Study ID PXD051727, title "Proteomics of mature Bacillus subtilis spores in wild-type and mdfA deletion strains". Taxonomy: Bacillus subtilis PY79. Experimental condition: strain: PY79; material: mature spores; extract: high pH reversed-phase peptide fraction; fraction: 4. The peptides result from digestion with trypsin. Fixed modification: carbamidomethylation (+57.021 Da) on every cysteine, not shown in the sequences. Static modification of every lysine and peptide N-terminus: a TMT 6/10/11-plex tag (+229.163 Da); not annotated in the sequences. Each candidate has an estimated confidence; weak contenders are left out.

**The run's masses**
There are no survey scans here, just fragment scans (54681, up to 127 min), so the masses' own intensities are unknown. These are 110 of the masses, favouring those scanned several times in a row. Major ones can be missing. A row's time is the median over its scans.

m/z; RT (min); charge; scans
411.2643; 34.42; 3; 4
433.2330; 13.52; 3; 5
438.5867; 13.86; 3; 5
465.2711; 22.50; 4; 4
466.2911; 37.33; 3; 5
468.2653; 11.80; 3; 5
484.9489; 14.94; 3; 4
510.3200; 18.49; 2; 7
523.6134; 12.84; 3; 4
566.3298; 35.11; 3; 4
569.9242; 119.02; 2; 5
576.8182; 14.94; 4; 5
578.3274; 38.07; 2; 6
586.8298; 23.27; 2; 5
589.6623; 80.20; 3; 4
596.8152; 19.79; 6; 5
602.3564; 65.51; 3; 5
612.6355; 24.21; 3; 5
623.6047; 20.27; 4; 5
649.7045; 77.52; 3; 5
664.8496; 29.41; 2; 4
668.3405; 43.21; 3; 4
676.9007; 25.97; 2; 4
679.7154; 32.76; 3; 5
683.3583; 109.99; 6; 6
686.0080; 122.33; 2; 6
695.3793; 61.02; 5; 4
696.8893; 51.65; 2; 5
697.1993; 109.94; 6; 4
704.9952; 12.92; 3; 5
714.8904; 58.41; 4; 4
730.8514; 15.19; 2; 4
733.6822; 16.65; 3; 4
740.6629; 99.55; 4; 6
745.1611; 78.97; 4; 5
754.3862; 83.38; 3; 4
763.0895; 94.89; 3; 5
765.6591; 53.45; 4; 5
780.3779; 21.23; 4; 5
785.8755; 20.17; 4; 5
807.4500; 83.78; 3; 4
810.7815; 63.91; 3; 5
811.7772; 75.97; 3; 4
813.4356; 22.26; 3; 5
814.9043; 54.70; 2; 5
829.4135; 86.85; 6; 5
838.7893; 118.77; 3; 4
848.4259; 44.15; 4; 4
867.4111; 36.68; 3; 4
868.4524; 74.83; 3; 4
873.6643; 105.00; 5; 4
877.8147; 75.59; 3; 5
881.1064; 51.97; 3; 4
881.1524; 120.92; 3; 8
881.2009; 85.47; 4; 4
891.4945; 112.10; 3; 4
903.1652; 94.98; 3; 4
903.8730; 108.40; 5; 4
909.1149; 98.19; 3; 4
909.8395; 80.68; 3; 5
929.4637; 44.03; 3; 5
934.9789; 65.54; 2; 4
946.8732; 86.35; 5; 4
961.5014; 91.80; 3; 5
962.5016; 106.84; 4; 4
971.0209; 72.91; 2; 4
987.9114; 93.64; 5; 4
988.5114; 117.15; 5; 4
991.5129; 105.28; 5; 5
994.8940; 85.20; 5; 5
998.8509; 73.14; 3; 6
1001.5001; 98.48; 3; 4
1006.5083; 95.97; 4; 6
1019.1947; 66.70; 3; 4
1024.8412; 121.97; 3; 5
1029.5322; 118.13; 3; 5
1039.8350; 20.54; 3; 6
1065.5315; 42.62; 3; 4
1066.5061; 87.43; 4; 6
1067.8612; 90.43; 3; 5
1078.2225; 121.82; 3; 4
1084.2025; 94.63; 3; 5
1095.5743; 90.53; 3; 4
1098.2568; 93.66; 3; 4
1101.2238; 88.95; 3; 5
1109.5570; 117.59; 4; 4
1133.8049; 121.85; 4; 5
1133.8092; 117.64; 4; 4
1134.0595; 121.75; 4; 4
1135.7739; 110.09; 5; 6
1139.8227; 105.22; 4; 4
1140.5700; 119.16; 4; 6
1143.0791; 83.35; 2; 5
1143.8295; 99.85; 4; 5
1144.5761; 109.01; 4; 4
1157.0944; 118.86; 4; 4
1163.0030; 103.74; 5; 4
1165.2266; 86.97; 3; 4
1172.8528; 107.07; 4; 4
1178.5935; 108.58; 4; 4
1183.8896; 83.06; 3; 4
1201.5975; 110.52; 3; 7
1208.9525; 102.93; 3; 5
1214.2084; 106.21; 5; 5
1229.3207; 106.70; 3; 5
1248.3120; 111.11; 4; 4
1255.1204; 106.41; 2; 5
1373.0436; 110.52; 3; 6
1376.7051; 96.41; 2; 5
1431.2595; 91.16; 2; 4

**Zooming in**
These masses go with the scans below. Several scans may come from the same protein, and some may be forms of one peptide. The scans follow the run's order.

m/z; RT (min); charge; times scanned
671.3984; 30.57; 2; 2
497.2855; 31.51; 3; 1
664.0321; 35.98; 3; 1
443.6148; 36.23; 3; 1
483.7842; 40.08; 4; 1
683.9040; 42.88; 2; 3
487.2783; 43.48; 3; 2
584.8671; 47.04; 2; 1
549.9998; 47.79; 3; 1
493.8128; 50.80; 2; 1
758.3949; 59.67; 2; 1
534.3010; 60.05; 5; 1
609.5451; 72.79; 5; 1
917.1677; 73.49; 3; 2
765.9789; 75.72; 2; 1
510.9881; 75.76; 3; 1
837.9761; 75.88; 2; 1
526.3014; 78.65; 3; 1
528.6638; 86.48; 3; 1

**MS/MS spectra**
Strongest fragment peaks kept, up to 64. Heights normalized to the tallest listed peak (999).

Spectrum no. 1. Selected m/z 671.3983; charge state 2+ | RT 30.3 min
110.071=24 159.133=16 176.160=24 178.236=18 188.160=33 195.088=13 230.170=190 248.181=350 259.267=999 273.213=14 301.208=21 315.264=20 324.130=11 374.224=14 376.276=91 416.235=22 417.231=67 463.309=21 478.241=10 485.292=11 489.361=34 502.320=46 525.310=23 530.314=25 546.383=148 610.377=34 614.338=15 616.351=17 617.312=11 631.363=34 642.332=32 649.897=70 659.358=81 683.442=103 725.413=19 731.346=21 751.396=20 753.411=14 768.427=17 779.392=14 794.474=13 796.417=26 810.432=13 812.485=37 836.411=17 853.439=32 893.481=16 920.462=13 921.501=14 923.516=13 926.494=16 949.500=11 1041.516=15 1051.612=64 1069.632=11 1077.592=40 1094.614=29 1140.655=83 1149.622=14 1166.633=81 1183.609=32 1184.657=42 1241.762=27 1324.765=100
Fragment assignments:
y1 376.28
y3 546.38
y4 683.44
b1 301.21
b2 416.24
b5 659.36
b6 796.42
a1 273.21
a5 631.36
a6 768.43
imm H 110.07
intact tag 230.17
Proposed sequence: ADAATHIGK (45%) or ADAATHGIK (30%)

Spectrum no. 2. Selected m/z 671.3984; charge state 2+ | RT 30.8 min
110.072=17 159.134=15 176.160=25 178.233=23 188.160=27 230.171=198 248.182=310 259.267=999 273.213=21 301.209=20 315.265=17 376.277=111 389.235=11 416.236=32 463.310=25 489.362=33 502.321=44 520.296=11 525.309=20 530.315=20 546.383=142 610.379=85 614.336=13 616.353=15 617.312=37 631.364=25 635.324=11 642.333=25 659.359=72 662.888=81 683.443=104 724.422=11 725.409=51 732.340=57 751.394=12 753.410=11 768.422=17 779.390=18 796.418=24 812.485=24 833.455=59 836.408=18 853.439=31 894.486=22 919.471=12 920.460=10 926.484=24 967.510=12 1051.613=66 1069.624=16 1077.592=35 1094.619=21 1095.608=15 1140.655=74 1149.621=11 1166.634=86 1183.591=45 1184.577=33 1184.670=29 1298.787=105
Fragment assignments:
y1 376.28
y3 546.38
y4 683.44
b1 301.21
b2 416.24
b5 659.36
b6 796.42
a1 273.21
a5 631.36
a6 768.42
p-NH3++ 662.89
imm H 110.07
intact tag 230.17
Proposed sequence: ADAATHIGK (55%) or ADAATHGIK (20%)

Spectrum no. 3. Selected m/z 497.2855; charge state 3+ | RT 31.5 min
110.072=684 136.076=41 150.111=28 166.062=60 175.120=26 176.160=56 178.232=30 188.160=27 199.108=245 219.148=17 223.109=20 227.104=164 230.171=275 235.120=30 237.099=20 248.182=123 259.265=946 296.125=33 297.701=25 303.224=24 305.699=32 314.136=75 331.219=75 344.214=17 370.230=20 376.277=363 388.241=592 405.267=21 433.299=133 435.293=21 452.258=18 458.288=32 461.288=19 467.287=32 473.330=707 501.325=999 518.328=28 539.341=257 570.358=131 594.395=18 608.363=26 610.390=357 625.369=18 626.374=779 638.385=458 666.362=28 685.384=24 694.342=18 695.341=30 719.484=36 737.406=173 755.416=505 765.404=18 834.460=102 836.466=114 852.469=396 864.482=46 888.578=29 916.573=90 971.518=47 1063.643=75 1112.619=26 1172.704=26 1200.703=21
Fragment assignments:
y1 376.28
y2 539.34
y3 626.37
y4 755.42
y5 852.47
b1 331.22
b2 388.24
b3 501.33
b4 638.39
b6 864.48
y3-H2O 608.36
y4-H2O 737.41
y5-H2O 834.46
y6-H2O 971.52
b2-H2O 370.23
a1 303.22
a3 473.33
a4 610.39
int PE-CO 199.11
int PE 227.10
int HP 235.12
int PES-H2O 296.13
int PES 314.14
imm H 110.07
imm Y 136.08
intact tag 230.17
Proposed sequence: TGIHPESYK (99%)

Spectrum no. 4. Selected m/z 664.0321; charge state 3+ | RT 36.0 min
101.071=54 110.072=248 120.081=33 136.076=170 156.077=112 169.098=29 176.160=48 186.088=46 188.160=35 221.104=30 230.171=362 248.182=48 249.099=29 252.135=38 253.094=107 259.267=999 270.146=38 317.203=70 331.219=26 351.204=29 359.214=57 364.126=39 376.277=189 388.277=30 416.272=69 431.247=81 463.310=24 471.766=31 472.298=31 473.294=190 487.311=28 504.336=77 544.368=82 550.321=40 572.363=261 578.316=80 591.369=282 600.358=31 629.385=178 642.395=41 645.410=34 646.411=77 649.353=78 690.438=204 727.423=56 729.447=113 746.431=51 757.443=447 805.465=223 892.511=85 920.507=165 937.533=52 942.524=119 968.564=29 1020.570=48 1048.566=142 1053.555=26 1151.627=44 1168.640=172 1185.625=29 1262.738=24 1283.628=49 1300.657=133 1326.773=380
Fragment assignments:
y1 376.28
y2 504.34
y3 591.37
y4 690.44
y5 805.47
y6 942.52
y6++ 471.77
b1 317.20
b2 416.27
b3 473.29
b4 572.36
b5 629.39
b6 757.44
b7 920.51
b8 1048.57
b9 1185.63
b10 1300.66
y2-NH3 487.31
y7-NH3 1053.56
b10-NH3 1283.63
a2 388.28
a4 544.37
a6 729.45
a7 892.51
a8 1020.57
int GQ 186.09
int HD 253.09
imm Q 101.07
imm H 110.07
imm Y 136.08
intact tag 230.17
Proposed sequence: SVGVGQYQHDVSQK (99%)

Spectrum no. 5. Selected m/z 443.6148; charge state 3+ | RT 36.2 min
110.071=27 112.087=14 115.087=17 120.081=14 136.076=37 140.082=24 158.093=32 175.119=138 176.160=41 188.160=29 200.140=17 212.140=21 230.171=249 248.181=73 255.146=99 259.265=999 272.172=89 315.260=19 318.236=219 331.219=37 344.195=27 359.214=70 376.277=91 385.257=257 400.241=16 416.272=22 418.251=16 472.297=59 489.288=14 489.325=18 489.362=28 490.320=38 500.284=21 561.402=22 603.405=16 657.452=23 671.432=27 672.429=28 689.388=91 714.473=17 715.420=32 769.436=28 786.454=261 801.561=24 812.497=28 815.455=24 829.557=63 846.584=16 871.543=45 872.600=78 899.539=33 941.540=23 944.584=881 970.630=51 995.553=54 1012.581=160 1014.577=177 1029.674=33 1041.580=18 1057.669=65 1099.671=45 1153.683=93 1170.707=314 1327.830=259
Fragment assignments:
y1 175.12
y2 272.17
y3 385.26
y4 500.28
y6 970.63
b1 359.21
b2 472.30
b3 829.56
b4 944.58
b5 1057.67
y1-NH3 158.09
y2-NH3 255.15
a1 331.22
a3 801.56
a5 1029.67
imm R-NH3 112.09
intact tag 230.17
Proposed sequence: ELKDIPR (99%)

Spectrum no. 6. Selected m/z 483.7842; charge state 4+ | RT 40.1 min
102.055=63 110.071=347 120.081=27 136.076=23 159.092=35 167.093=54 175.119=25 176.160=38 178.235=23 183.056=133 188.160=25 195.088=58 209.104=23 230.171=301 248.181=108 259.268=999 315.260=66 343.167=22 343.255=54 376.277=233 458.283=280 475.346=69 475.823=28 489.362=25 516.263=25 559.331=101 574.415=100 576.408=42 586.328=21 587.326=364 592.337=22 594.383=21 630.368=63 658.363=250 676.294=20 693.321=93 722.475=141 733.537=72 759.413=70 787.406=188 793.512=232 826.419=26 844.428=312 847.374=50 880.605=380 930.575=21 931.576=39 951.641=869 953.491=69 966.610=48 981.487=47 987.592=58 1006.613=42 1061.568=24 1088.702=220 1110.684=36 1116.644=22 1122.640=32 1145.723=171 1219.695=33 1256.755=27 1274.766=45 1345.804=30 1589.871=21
Fragment assignments:
y1 376.28
y2 733.54
y3 880.61
y4 951.64
y5 1088.70
y6 1145.72
y7 1274.77
y8 1345.80
y10 1589.87
b1 343.26
b2 458.28
b3 587.33
b4 658.36
b5 787.41
b6 844.43
b7 981.49
y7-H2O 1256.76
b6-H2O 826.42
a1 315.26
a3 559.33
a4 630.37
a5 759.41
a7 953.49
int GH-CO 167.09
int GH 195.09
int HA 209.10
imm E 102.06
imm H 110.07
imm F 120.08
intact tag 230.17
Proposed sequence: IDEAEGHAFKK (99%)

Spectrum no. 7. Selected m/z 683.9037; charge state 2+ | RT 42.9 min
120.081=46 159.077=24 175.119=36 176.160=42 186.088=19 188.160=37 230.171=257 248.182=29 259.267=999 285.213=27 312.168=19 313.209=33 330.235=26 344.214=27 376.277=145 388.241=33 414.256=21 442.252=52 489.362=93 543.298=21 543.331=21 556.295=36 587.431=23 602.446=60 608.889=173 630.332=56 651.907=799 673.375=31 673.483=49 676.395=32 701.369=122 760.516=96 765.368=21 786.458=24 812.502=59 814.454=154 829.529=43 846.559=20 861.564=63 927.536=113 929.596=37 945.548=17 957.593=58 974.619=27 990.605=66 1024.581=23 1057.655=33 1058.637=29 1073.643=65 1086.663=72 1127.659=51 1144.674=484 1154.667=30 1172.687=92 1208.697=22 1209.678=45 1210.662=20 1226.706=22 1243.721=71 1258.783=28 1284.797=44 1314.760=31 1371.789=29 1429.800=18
Fragment assignments:
y1 376.28
y2 489.36
y3 602.45
y4 673.48
y5 760.52
y6 861.56
y7 990.61
b5 765.37
b2-CH4SO 442.25
b3-CH4SO 543.30
b4-CH4SO 630.33
b5-CH4SO 701.37
b6-CH4SO 814.45
b7-CH4SO 927.54
p-CH4SO++ 651.91
intact tag 230.17
Proposed sequence: M[Oxidation]ETSALLK (90%)

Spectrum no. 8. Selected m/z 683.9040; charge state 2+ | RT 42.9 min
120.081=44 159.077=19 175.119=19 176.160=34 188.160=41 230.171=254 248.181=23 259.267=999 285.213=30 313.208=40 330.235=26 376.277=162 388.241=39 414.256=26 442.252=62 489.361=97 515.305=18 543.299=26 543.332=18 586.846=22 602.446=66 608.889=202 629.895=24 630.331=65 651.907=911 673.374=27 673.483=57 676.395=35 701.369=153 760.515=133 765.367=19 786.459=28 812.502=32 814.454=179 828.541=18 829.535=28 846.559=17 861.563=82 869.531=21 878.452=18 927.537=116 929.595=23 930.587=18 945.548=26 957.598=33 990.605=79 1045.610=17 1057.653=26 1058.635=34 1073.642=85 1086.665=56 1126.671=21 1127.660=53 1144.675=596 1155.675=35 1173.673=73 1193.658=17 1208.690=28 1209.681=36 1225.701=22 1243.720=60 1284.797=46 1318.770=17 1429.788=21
The same precursor as scan 7 and at about the same time. Shared peaks include scan 7's b5, y1, y2, y3, y4, y5, y6 and y7.
Fragment assignments:
y1 376.28
y2 489.36
y3 602.45
y4 673.48
y5 760.52
y6 861.56
y7 990.61
b5 765.37
b6 878.45
b2-CH4SO 442.25
b3-CH4SO 543.30
b4-CH4SO 630.33
b5-CH4SO 701.37
b6-CH4SO 814.45
b7-CH4SO 927.54
p-CH4SO++ 651.91
intact tag 230.17
Proposed sequence: M[Oxidation]ETSALLK (90%)

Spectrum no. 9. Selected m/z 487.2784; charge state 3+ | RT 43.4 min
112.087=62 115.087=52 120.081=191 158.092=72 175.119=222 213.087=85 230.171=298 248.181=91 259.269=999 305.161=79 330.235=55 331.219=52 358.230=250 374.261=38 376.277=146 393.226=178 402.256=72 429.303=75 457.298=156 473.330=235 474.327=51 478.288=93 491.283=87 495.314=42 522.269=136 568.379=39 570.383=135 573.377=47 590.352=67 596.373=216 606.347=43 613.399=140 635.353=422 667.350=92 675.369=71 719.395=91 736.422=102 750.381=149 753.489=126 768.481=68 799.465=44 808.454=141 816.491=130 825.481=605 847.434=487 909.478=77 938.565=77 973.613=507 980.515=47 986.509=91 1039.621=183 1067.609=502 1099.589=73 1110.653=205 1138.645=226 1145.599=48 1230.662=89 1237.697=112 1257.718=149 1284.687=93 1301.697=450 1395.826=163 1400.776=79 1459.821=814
Fragment assignments:
y1 175.12
y3 393.23
y4 522.27
y5 635.35
y6 750.38
y7 847.43
b2 358.23
b3 457.30
b4 613.40
b6 825.48
b7 938.57
b8 1067.61
b9 1138.65
y1-NH3 158.09
y2-NH3 305.16
y8-NH3 986.51
b4-NH3 596.37
b6-NH3 808.45
a2 330.24
a3 429.30
a9 1110.65
p 1459.82
int PD 213.09
imm R-NH3 112.09
imm F 120.08
intact tag 230.17
Proposed sequence: GAVRPDIEAFR (99%)

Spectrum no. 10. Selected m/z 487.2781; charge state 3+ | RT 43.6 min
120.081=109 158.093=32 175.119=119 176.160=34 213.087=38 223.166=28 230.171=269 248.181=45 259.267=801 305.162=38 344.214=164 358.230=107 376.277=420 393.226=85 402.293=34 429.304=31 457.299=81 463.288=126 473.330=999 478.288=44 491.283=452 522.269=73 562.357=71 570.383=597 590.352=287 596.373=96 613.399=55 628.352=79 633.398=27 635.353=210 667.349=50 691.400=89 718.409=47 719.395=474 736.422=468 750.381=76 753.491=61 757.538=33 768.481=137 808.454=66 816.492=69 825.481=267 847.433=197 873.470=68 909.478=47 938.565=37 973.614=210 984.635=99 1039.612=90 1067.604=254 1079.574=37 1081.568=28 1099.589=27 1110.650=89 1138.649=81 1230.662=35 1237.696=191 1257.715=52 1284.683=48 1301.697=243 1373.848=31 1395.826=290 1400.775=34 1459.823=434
The same precursor as scan 9 and at about the same time. Recurring here: that scan's b8, b9, y1, y3, y4, y5, y6 and y7.
Fragment assignments:
y1 175.12
y3 393.23
y4 522.27
y5 635.35
y6 750.38
y7 847.43
b2 358.23
b3 457.30
b4 613.40
b6 825.48
b7 938.57
b8 1067.60
b9 1138.65
y1-NH3 158.09
y2-NH3 305.16
b4-NH3 596.37
b6-NH3 808.45
a3 429.30
a8 1039.61
a9 1110.65
p 1459.82
imm F 120.08
intact tag 230.17
Proposed sequence: GAVRPDIEAFR (99%)

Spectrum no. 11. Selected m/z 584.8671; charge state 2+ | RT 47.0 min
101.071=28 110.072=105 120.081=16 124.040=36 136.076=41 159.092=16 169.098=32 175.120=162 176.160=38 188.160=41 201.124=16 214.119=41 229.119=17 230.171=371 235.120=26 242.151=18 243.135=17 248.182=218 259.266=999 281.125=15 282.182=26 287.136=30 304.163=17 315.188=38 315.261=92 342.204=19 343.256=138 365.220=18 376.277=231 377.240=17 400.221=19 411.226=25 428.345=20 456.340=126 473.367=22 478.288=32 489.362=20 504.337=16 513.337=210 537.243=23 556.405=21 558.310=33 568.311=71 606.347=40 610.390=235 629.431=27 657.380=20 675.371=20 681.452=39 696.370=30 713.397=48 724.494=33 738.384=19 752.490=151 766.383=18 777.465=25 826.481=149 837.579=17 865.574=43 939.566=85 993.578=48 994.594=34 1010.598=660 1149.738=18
Fragment assignments:
y1 175.12
y2 304.16
y6 713.40
y7 826.48
b1 343.26
b2 456.34
b4 681.45
b5 752.49
b6 865.57
y2-NH3 287.14
y3-NH3 400.22
y5-NH3 568.31
y6-NH3 696.37
a1 315.26
a2 428.35
a3 556.41
a5 724.49
a6 837.58
int PAI 282.18
int PAIE 411.23
imm Q 101.07
intact tag 230.17
Proposed sequence: LIQPAIER (99%)

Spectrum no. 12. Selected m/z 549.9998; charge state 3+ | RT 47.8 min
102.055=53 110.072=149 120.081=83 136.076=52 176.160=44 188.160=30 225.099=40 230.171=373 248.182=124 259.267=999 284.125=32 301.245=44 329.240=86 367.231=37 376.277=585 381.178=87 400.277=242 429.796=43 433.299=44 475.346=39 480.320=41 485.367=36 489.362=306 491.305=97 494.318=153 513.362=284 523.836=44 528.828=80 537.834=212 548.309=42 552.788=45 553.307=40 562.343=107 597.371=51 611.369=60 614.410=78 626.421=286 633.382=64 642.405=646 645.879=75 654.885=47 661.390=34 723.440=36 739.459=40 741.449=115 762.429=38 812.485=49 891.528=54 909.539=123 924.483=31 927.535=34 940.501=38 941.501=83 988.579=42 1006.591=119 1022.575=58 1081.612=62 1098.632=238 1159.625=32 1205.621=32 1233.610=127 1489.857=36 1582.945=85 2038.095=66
Fragment assignments:
y1 376.28
y2 489.36
y3 626.42
y4 741.45
y5 812.49
y6 909.54
y7 1006.59
b1 329.24
b2 400.28
b3 513.36
b4 642.41
b5 739.46
b8 1022.58
b9 1159.63
y4-H2O 723.44
y6-H2O 891.53
y7-H2O 988.58
a1 301.25
a3 485.37
a4 614.41
int PAD 284.13
int PPAD 381.18
imm E 102.06
imm H 110.07
intact tag 230.17
Proposed sequence: VAIEPPADHIK (99%)

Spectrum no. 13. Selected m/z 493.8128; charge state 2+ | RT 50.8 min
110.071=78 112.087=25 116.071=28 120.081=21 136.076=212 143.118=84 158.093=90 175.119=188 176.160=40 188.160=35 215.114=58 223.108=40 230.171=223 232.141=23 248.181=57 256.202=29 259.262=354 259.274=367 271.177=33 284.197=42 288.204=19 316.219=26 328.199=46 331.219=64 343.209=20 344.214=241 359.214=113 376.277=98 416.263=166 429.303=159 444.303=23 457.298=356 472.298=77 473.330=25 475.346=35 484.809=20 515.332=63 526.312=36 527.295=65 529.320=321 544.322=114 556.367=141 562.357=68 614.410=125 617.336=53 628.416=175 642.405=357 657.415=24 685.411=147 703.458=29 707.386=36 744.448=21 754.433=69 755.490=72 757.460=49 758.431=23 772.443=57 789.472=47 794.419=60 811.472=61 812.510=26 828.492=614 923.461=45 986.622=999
Fragment assignments:
y1 175.12
y2 232.14
y5 515.33
y6 628.42
b1 359.21
b2 472.30
b3 529.32
b4 642.41
b5 755.49
b6 812.51
y1-NH3 158.09
y2-NH3 215.11
y3-NH3 328.20
a1 331.22
a2 444.30
a4 614.41
p-H2O++ 484.81
p 986.62
int LGL 284.20
imm R-NH3 112.09
intact tag 230.17
Proposed sequence: ELGLLGR (99%)
Probable second peptide in the scan: NIVESYQGALR [z=3] - y2 288.20, y4 416.26, b2 457.30, y5 544.32, b3 556.37, b4 685.41, y6 707.39, b5 772.44, y7 794.42, y8 923.46

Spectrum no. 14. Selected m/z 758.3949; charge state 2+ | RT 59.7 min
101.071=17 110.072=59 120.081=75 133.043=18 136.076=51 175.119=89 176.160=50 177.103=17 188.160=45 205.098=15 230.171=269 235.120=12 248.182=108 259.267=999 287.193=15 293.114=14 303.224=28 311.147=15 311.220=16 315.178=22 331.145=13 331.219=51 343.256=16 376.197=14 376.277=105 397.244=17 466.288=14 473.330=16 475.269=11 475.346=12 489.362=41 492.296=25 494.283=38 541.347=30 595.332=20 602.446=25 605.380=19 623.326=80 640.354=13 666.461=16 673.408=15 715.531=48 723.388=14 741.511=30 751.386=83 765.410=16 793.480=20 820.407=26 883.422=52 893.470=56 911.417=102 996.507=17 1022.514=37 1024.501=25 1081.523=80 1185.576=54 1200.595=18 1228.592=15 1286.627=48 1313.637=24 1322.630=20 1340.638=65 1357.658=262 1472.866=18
Fragment assignments:
y1 175.12
y4 492.30
y5 605.38
y6 765.41
y7 893.47
y8 1022.51
y9 1185.58
b1 331.22
b2 494.28
b3 623.33
b4 751.39
b5 911.42
b6 1024.50
b7 1081.52
b8 1228.59
y4-NH3 475.27
a1 303.22
a2 466.29
a3 595.33
a4 723.39
a5 883.42
a6 996.51
a8 1200.60
int CIG 331.15
imm Q 101.07
imm F 120.08
imm C(cam) 133.04
imm Y 136.08
intact tag 230.17
Proposed sequence: TYEQCIGFLR (99%)

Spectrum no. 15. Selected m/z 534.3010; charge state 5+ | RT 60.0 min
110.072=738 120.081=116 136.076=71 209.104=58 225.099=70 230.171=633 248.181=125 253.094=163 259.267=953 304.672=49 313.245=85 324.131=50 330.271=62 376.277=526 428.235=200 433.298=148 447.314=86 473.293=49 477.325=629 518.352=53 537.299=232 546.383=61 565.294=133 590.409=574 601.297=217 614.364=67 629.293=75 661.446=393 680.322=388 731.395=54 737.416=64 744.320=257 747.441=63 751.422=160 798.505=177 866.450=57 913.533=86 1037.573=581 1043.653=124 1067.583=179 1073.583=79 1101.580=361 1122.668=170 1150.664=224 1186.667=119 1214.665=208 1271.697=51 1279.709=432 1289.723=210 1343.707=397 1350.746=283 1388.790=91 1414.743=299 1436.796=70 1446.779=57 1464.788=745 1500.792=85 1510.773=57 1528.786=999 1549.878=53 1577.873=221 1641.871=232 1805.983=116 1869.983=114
Fragment assignments:
y1 376.28
y2 477.33
y3 590.41
y4 661.45
y5 798.51
y6 913.53
b3 629.29
b4 744.32
b5 1101.58
b6 1214.67
b7 1343.71
b8 1414.74
b9 1528.79
b10 1641.87
b12 1869.98
y8-NH3 1122.67
y11-NH3 1436.80
y12-NH3 1549.88
b2-CH4SO 428.24
b3-CH4SO 565.29
b4-CH4SO 680.32
b6-CH4SO 1150.66
b7-CH4SO 1279.71
b8-CH4SO 1350.75
b9-CH4SO 1464.79
b9-H2O 1510.77
b10-CH4SO 1577.87
b12-CH4SO 1805.98
a3 601.30
a5 1073.58
a6 1186.67
a9 1500.79
int HA 209.10
int DH-CO 225.10
int DH 253.09
int DHA 324.13
int DK 473.29
imm H 110.07
intact tag 230.17
Proposed sequence: M[Oxidation]DHDKLEANLLDHALTK (99%)

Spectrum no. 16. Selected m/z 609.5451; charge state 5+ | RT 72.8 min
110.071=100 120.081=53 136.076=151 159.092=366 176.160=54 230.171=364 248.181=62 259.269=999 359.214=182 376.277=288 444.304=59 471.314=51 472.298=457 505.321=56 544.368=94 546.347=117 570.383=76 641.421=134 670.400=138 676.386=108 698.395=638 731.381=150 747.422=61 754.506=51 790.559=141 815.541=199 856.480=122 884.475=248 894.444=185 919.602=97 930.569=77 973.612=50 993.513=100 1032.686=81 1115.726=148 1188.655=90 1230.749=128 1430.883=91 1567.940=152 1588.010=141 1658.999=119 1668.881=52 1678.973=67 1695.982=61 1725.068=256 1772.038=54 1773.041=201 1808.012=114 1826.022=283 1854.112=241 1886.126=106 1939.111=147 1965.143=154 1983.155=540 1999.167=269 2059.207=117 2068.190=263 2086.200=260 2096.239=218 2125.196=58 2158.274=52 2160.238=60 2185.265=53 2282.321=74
Fragment assignments:
y1 376.28
y3 790.56
y4 919.60
y5 1032.69
y12 2160.24
b1 359.21
b2 472.30
b4 698.40
b5 884.48
y6-CH4SO 1115.73
y7-CH4SO 1230.75
y8-CH4SO 1588.01
y9-CH4SO 1725.07
y9-NH3 1772.04
y10-CH4SO 1854.11
y11-CH4SO 1983.16
y12-CH4SO 2096.24
y13-CH4SO 2282.32
a2 444.30
a4 670.40
a5 856.48
imm H 110.07
imm W 159.09
intact tag 230.17
Proposed sequence: ELPEWIEEHKDM[Oxidation]LEGKK (99%)

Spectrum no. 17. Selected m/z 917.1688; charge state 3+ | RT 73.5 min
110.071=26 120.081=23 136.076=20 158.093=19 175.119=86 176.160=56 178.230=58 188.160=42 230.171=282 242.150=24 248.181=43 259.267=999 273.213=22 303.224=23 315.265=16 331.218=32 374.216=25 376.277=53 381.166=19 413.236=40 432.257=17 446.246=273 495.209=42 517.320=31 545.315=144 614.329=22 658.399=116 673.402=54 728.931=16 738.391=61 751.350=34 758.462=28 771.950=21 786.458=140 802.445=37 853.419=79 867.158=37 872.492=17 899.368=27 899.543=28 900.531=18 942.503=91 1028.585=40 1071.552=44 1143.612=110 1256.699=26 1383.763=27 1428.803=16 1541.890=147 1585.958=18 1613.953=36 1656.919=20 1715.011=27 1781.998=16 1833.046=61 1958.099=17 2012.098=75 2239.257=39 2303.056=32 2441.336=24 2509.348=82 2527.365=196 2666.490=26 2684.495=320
Fragment assignments:
y1 175.12
y4 432.26
y6 673.40
y7 802.45
b1 331.22
b2 446.25
b3 545.32
b4 658.40
b5 786.46
b6 899.54
b7 1028.59
b8 1143.61
b9 1256.70
b10 1613.95
y1-NH3 158.09
y9-CH4SO 942.50
y10-CH4SO 1071.55
y11-CH4SO 1428.80
y11-NH3++ 738.39
y12-CH4SO 1541.89
y13-CH4SO 1656.92
y18-CH4SO 2239.26
b12-H2O 1782.00
b14-CH4SO 2012.10
a1 303.22
a3 517.32
a5 758.46
a10 1585.96
intact tag 230.17
Proposed sequence: TDVLQLEDLKEGM[Oxidation]ELQGTVR isolated at M+1 (99%)

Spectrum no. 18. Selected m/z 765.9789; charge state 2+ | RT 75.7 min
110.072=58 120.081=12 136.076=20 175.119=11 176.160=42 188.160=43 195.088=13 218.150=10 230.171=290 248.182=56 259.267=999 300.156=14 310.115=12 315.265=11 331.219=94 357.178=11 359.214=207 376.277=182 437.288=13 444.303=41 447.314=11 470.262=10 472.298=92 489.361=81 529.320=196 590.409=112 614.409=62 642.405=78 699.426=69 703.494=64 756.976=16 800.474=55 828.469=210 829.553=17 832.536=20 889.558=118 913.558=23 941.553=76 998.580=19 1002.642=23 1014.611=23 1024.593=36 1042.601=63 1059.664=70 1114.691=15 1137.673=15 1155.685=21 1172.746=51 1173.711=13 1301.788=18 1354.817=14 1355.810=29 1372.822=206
Fragment assignments:
y1 376.28
y2 489.36
y3 590.41
y4 703.49
y5 832.54
y6 889.56
y7 1002.64
y8 1059.66
y9 1172.75
b1 359.21
b2 472.30
b3 529.32
b4 642.41
b5 699.43
b6 828.47
b7 941.55
b8 1042.60
b9 1155.69
b8-H2O 1024.59
b9-H2O 1137.67
a1 331.22
a2 444.30
a4 614.41
a6 800.47
a7 913.56
a8 1014.61
p-H2O++ 756.98
int IGE 300.16
int GIGE 357.18
intact tag 230.17
Proposed sequence: ELGIGEITLK (99%)

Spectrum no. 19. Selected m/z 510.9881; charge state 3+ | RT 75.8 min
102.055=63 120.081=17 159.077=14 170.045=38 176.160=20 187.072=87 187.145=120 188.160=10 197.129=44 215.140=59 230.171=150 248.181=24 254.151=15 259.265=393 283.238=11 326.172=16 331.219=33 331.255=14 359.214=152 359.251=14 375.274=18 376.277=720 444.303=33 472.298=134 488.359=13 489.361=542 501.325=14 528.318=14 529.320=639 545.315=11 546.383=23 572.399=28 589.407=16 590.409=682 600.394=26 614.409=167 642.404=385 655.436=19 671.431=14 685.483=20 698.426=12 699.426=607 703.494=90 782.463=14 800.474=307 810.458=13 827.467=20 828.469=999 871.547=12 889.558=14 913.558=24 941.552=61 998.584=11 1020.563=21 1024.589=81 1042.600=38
The same neutral mass as scan 18, in a different charge state and at about the same time. Recurring here: that scan's b6, b7, b8, y1, y2, y3, y4 and y6.
Fragment assignments:
y1 376.28
y2 489.36
y3 590.41
y4 703.49
y6 889.56
b1 359.21
b2 472.30
b3 529.32
b4 642.40
b5 699.43
b6 828.47
b7 941.55
b8 1042.60
y1-NH3 359.25
y3-H2O 572.40
y4-H2O 685.48
y6-H2O 871.55
b6-H2O 810.46
b8-H2O 1024.59
a1 331.22
a2 444.30
a3 501.33
a4 614.41
a5 671.43
a6 800.47
a7 913.56
int GE-CO 159.08
int GE 187.07
int IT-CO 187.15
int IT-H2O 197.13
int IT 215.14
imm E 102.06
intact tag 230.17
Proposed sequence: ELGIGEITLK (99%)

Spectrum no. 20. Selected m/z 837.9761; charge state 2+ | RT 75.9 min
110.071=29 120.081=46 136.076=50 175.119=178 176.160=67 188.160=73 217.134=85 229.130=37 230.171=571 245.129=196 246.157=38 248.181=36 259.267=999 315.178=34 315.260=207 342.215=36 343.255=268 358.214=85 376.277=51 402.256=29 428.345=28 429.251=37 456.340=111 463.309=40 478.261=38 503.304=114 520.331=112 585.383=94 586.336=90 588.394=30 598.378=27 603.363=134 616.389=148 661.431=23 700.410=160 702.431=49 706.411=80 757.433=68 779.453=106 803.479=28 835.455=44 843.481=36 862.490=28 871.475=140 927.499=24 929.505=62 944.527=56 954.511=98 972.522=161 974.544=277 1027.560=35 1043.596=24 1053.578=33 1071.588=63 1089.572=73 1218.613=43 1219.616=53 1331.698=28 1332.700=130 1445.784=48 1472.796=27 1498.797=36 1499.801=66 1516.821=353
Fragment assignments:
y1 175.12
y2 246.16
y5 603.36
y6 702.43
y7 803.48
y9 974.54
y10 1089.57
y11 1218.61
y12 1331.70
b1 343.26
b2 456.34
b3 585.38
b4 700.41
b5 757.43
b6 871.48
b7 972.52
b8 1071.59
y2-NH3 229.13
y3-NH3 342.22
y5-NH3 586.34
b7-H2O 954.51
b8-H2O 1053.58
a1 315.26
a2 428.35
a6 843.48
a7 944.53
a8 1043.60
int PFI 358.21
int PFIA 429.25
imm F 120.08
intact tag 230.17
y11 iso1 1219.62
y12 iso1 1332.70
Proposed sequence: LLEDGNTVPFIAR isolated at M+1 (99%)

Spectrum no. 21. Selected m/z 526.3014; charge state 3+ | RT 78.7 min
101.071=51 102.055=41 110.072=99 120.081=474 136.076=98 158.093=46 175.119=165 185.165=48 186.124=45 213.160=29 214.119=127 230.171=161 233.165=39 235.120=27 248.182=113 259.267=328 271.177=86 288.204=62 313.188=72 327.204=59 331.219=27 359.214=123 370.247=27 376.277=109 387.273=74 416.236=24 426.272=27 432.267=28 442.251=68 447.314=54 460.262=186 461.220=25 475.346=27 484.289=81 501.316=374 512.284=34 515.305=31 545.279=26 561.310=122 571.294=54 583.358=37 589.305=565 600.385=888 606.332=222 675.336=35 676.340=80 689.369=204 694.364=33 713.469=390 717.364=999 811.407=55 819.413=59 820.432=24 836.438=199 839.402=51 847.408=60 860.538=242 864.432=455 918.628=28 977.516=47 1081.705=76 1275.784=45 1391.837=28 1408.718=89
Fragment assignments:
y1 175.12
y2 288.20
y3 387.27
y4 501.32
y5 600.39
y6 713.47
y7 860.54
b1 359.21
b2 460.26
b3 589.31
b4 717.36
b5 864.43
b6 977.52
y1-NH3 158.09
y2-NH3 271.18
y3-NH3 370.25
y4-NH3 484.29
y5-NH3 583.36
b2-H2O 442.25
b3-H2O 571.29
b5-NH3 847.41
a1 331.22
a2 432.27
a3 561.31
a4 689.37
a5 836.44
int IV-CO 185.17
int VN-CO 186.12
int IV 213.16
int VN 214.12
int VNV 313.19
int IVN 327.20
int IVNV 426.27
imm Q 101.07
imm E 102.06
imm F 120.08
intact tag 230.17
Proposed sequence: ETEQFIVNVLR (99%)

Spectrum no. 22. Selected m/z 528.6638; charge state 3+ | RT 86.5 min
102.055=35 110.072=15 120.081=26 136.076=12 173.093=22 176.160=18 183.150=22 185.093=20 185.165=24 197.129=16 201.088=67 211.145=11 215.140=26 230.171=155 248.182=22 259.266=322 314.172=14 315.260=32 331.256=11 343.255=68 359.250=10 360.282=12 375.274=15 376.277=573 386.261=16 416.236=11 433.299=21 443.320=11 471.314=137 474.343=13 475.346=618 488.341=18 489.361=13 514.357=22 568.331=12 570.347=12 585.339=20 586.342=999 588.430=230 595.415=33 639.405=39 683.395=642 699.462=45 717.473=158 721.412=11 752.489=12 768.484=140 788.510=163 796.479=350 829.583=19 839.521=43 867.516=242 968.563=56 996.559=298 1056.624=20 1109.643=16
Fragment assignments:
y1 376.28
y2 475.35
y3 588.43
y4 717.47
y5 788.51
b1 343.26
b2 471.31
b3 586.34
b4 683.40
b5 796.48
b6 867.52
b7 996.56
b8 1109.64
y1-NH3 359.25
y4-H2O 699.46
b3-H2O 568.33
a1 315.26
a2 443.32
a5 768.48
a6 839.52
a7 968.56
int AE-CO 173.09
int PL-CO 183.15
int AE 201.09
int PL 211.15
int LAE 314.17
imm E 102.06
intact tag 230.17
Proposed sequence: LQDPLAELVK (99%)

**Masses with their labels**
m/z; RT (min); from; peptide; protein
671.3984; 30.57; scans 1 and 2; ADAATHIGK (uncertain); -
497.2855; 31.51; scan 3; TGIHPESYK; ydcI
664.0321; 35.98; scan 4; SVGVGQYQHDVSQK; ydcI
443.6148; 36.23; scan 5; ELKDIPR; ydcI
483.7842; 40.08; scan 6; IDEAEGHAFKK; trhO
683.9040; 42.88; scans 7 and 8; M[Oxidation]ETSALLK; ydcI
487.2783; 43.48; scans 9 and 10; GAVRPDIEAFR; trhO
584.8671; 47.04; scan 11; LIQPAIER; ydcI
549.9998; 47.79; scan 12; VAIEPPADHIK; ydcI
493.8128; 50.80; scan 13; ELGLLGR; trhO
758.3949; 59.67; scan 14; TYEQCIGFLR; ydcI
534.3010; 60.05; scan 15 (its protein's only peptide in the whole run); M[Oxidation]DHDKLEANLLDHALTK; ywhA (rests on one peptide)
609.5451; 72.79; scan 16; ELPEWIEEHKDM[Oxidation]LEGKK; trhO
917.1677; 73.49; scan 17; TDVLQLEDLKEGM[Oxidation]ELQGTVR isolated at M+1; ydcI
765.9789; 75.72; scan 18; ELGIGEITLK; ydcI
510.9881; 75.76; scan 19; ELGIGEITLK; ydcI
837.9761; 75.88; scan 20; LLEDGNTVPFIAR isolated at M+1; ydcI
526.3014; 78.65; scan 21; ETEQFIVNVLR; ydcI
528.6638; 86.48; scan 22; LQDPLAELVK; ydcI

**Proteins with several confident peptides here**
- Scans 3, 4, 5, 7, 8, 11, 12, 14, 17, 18, 19, 20, 21 and 22: 12 peptides of Uncharacterized protein YdcI (ydcI, O31489). These scans cover residues 1-8, 28-40, 240-250, 280-287, 389-399, 445-454, 459-472, 530-536, 541-550, 561-569, 605-614 and 638-657 of its 719 residues.
- Scans 6, 9, 10, 13 and 16: 4 peptides of tRNA uridine(34) hydroxylase (trhO, O31457). These scans cover residues 32-38, 77-87 and 147-174 of its 322 residues.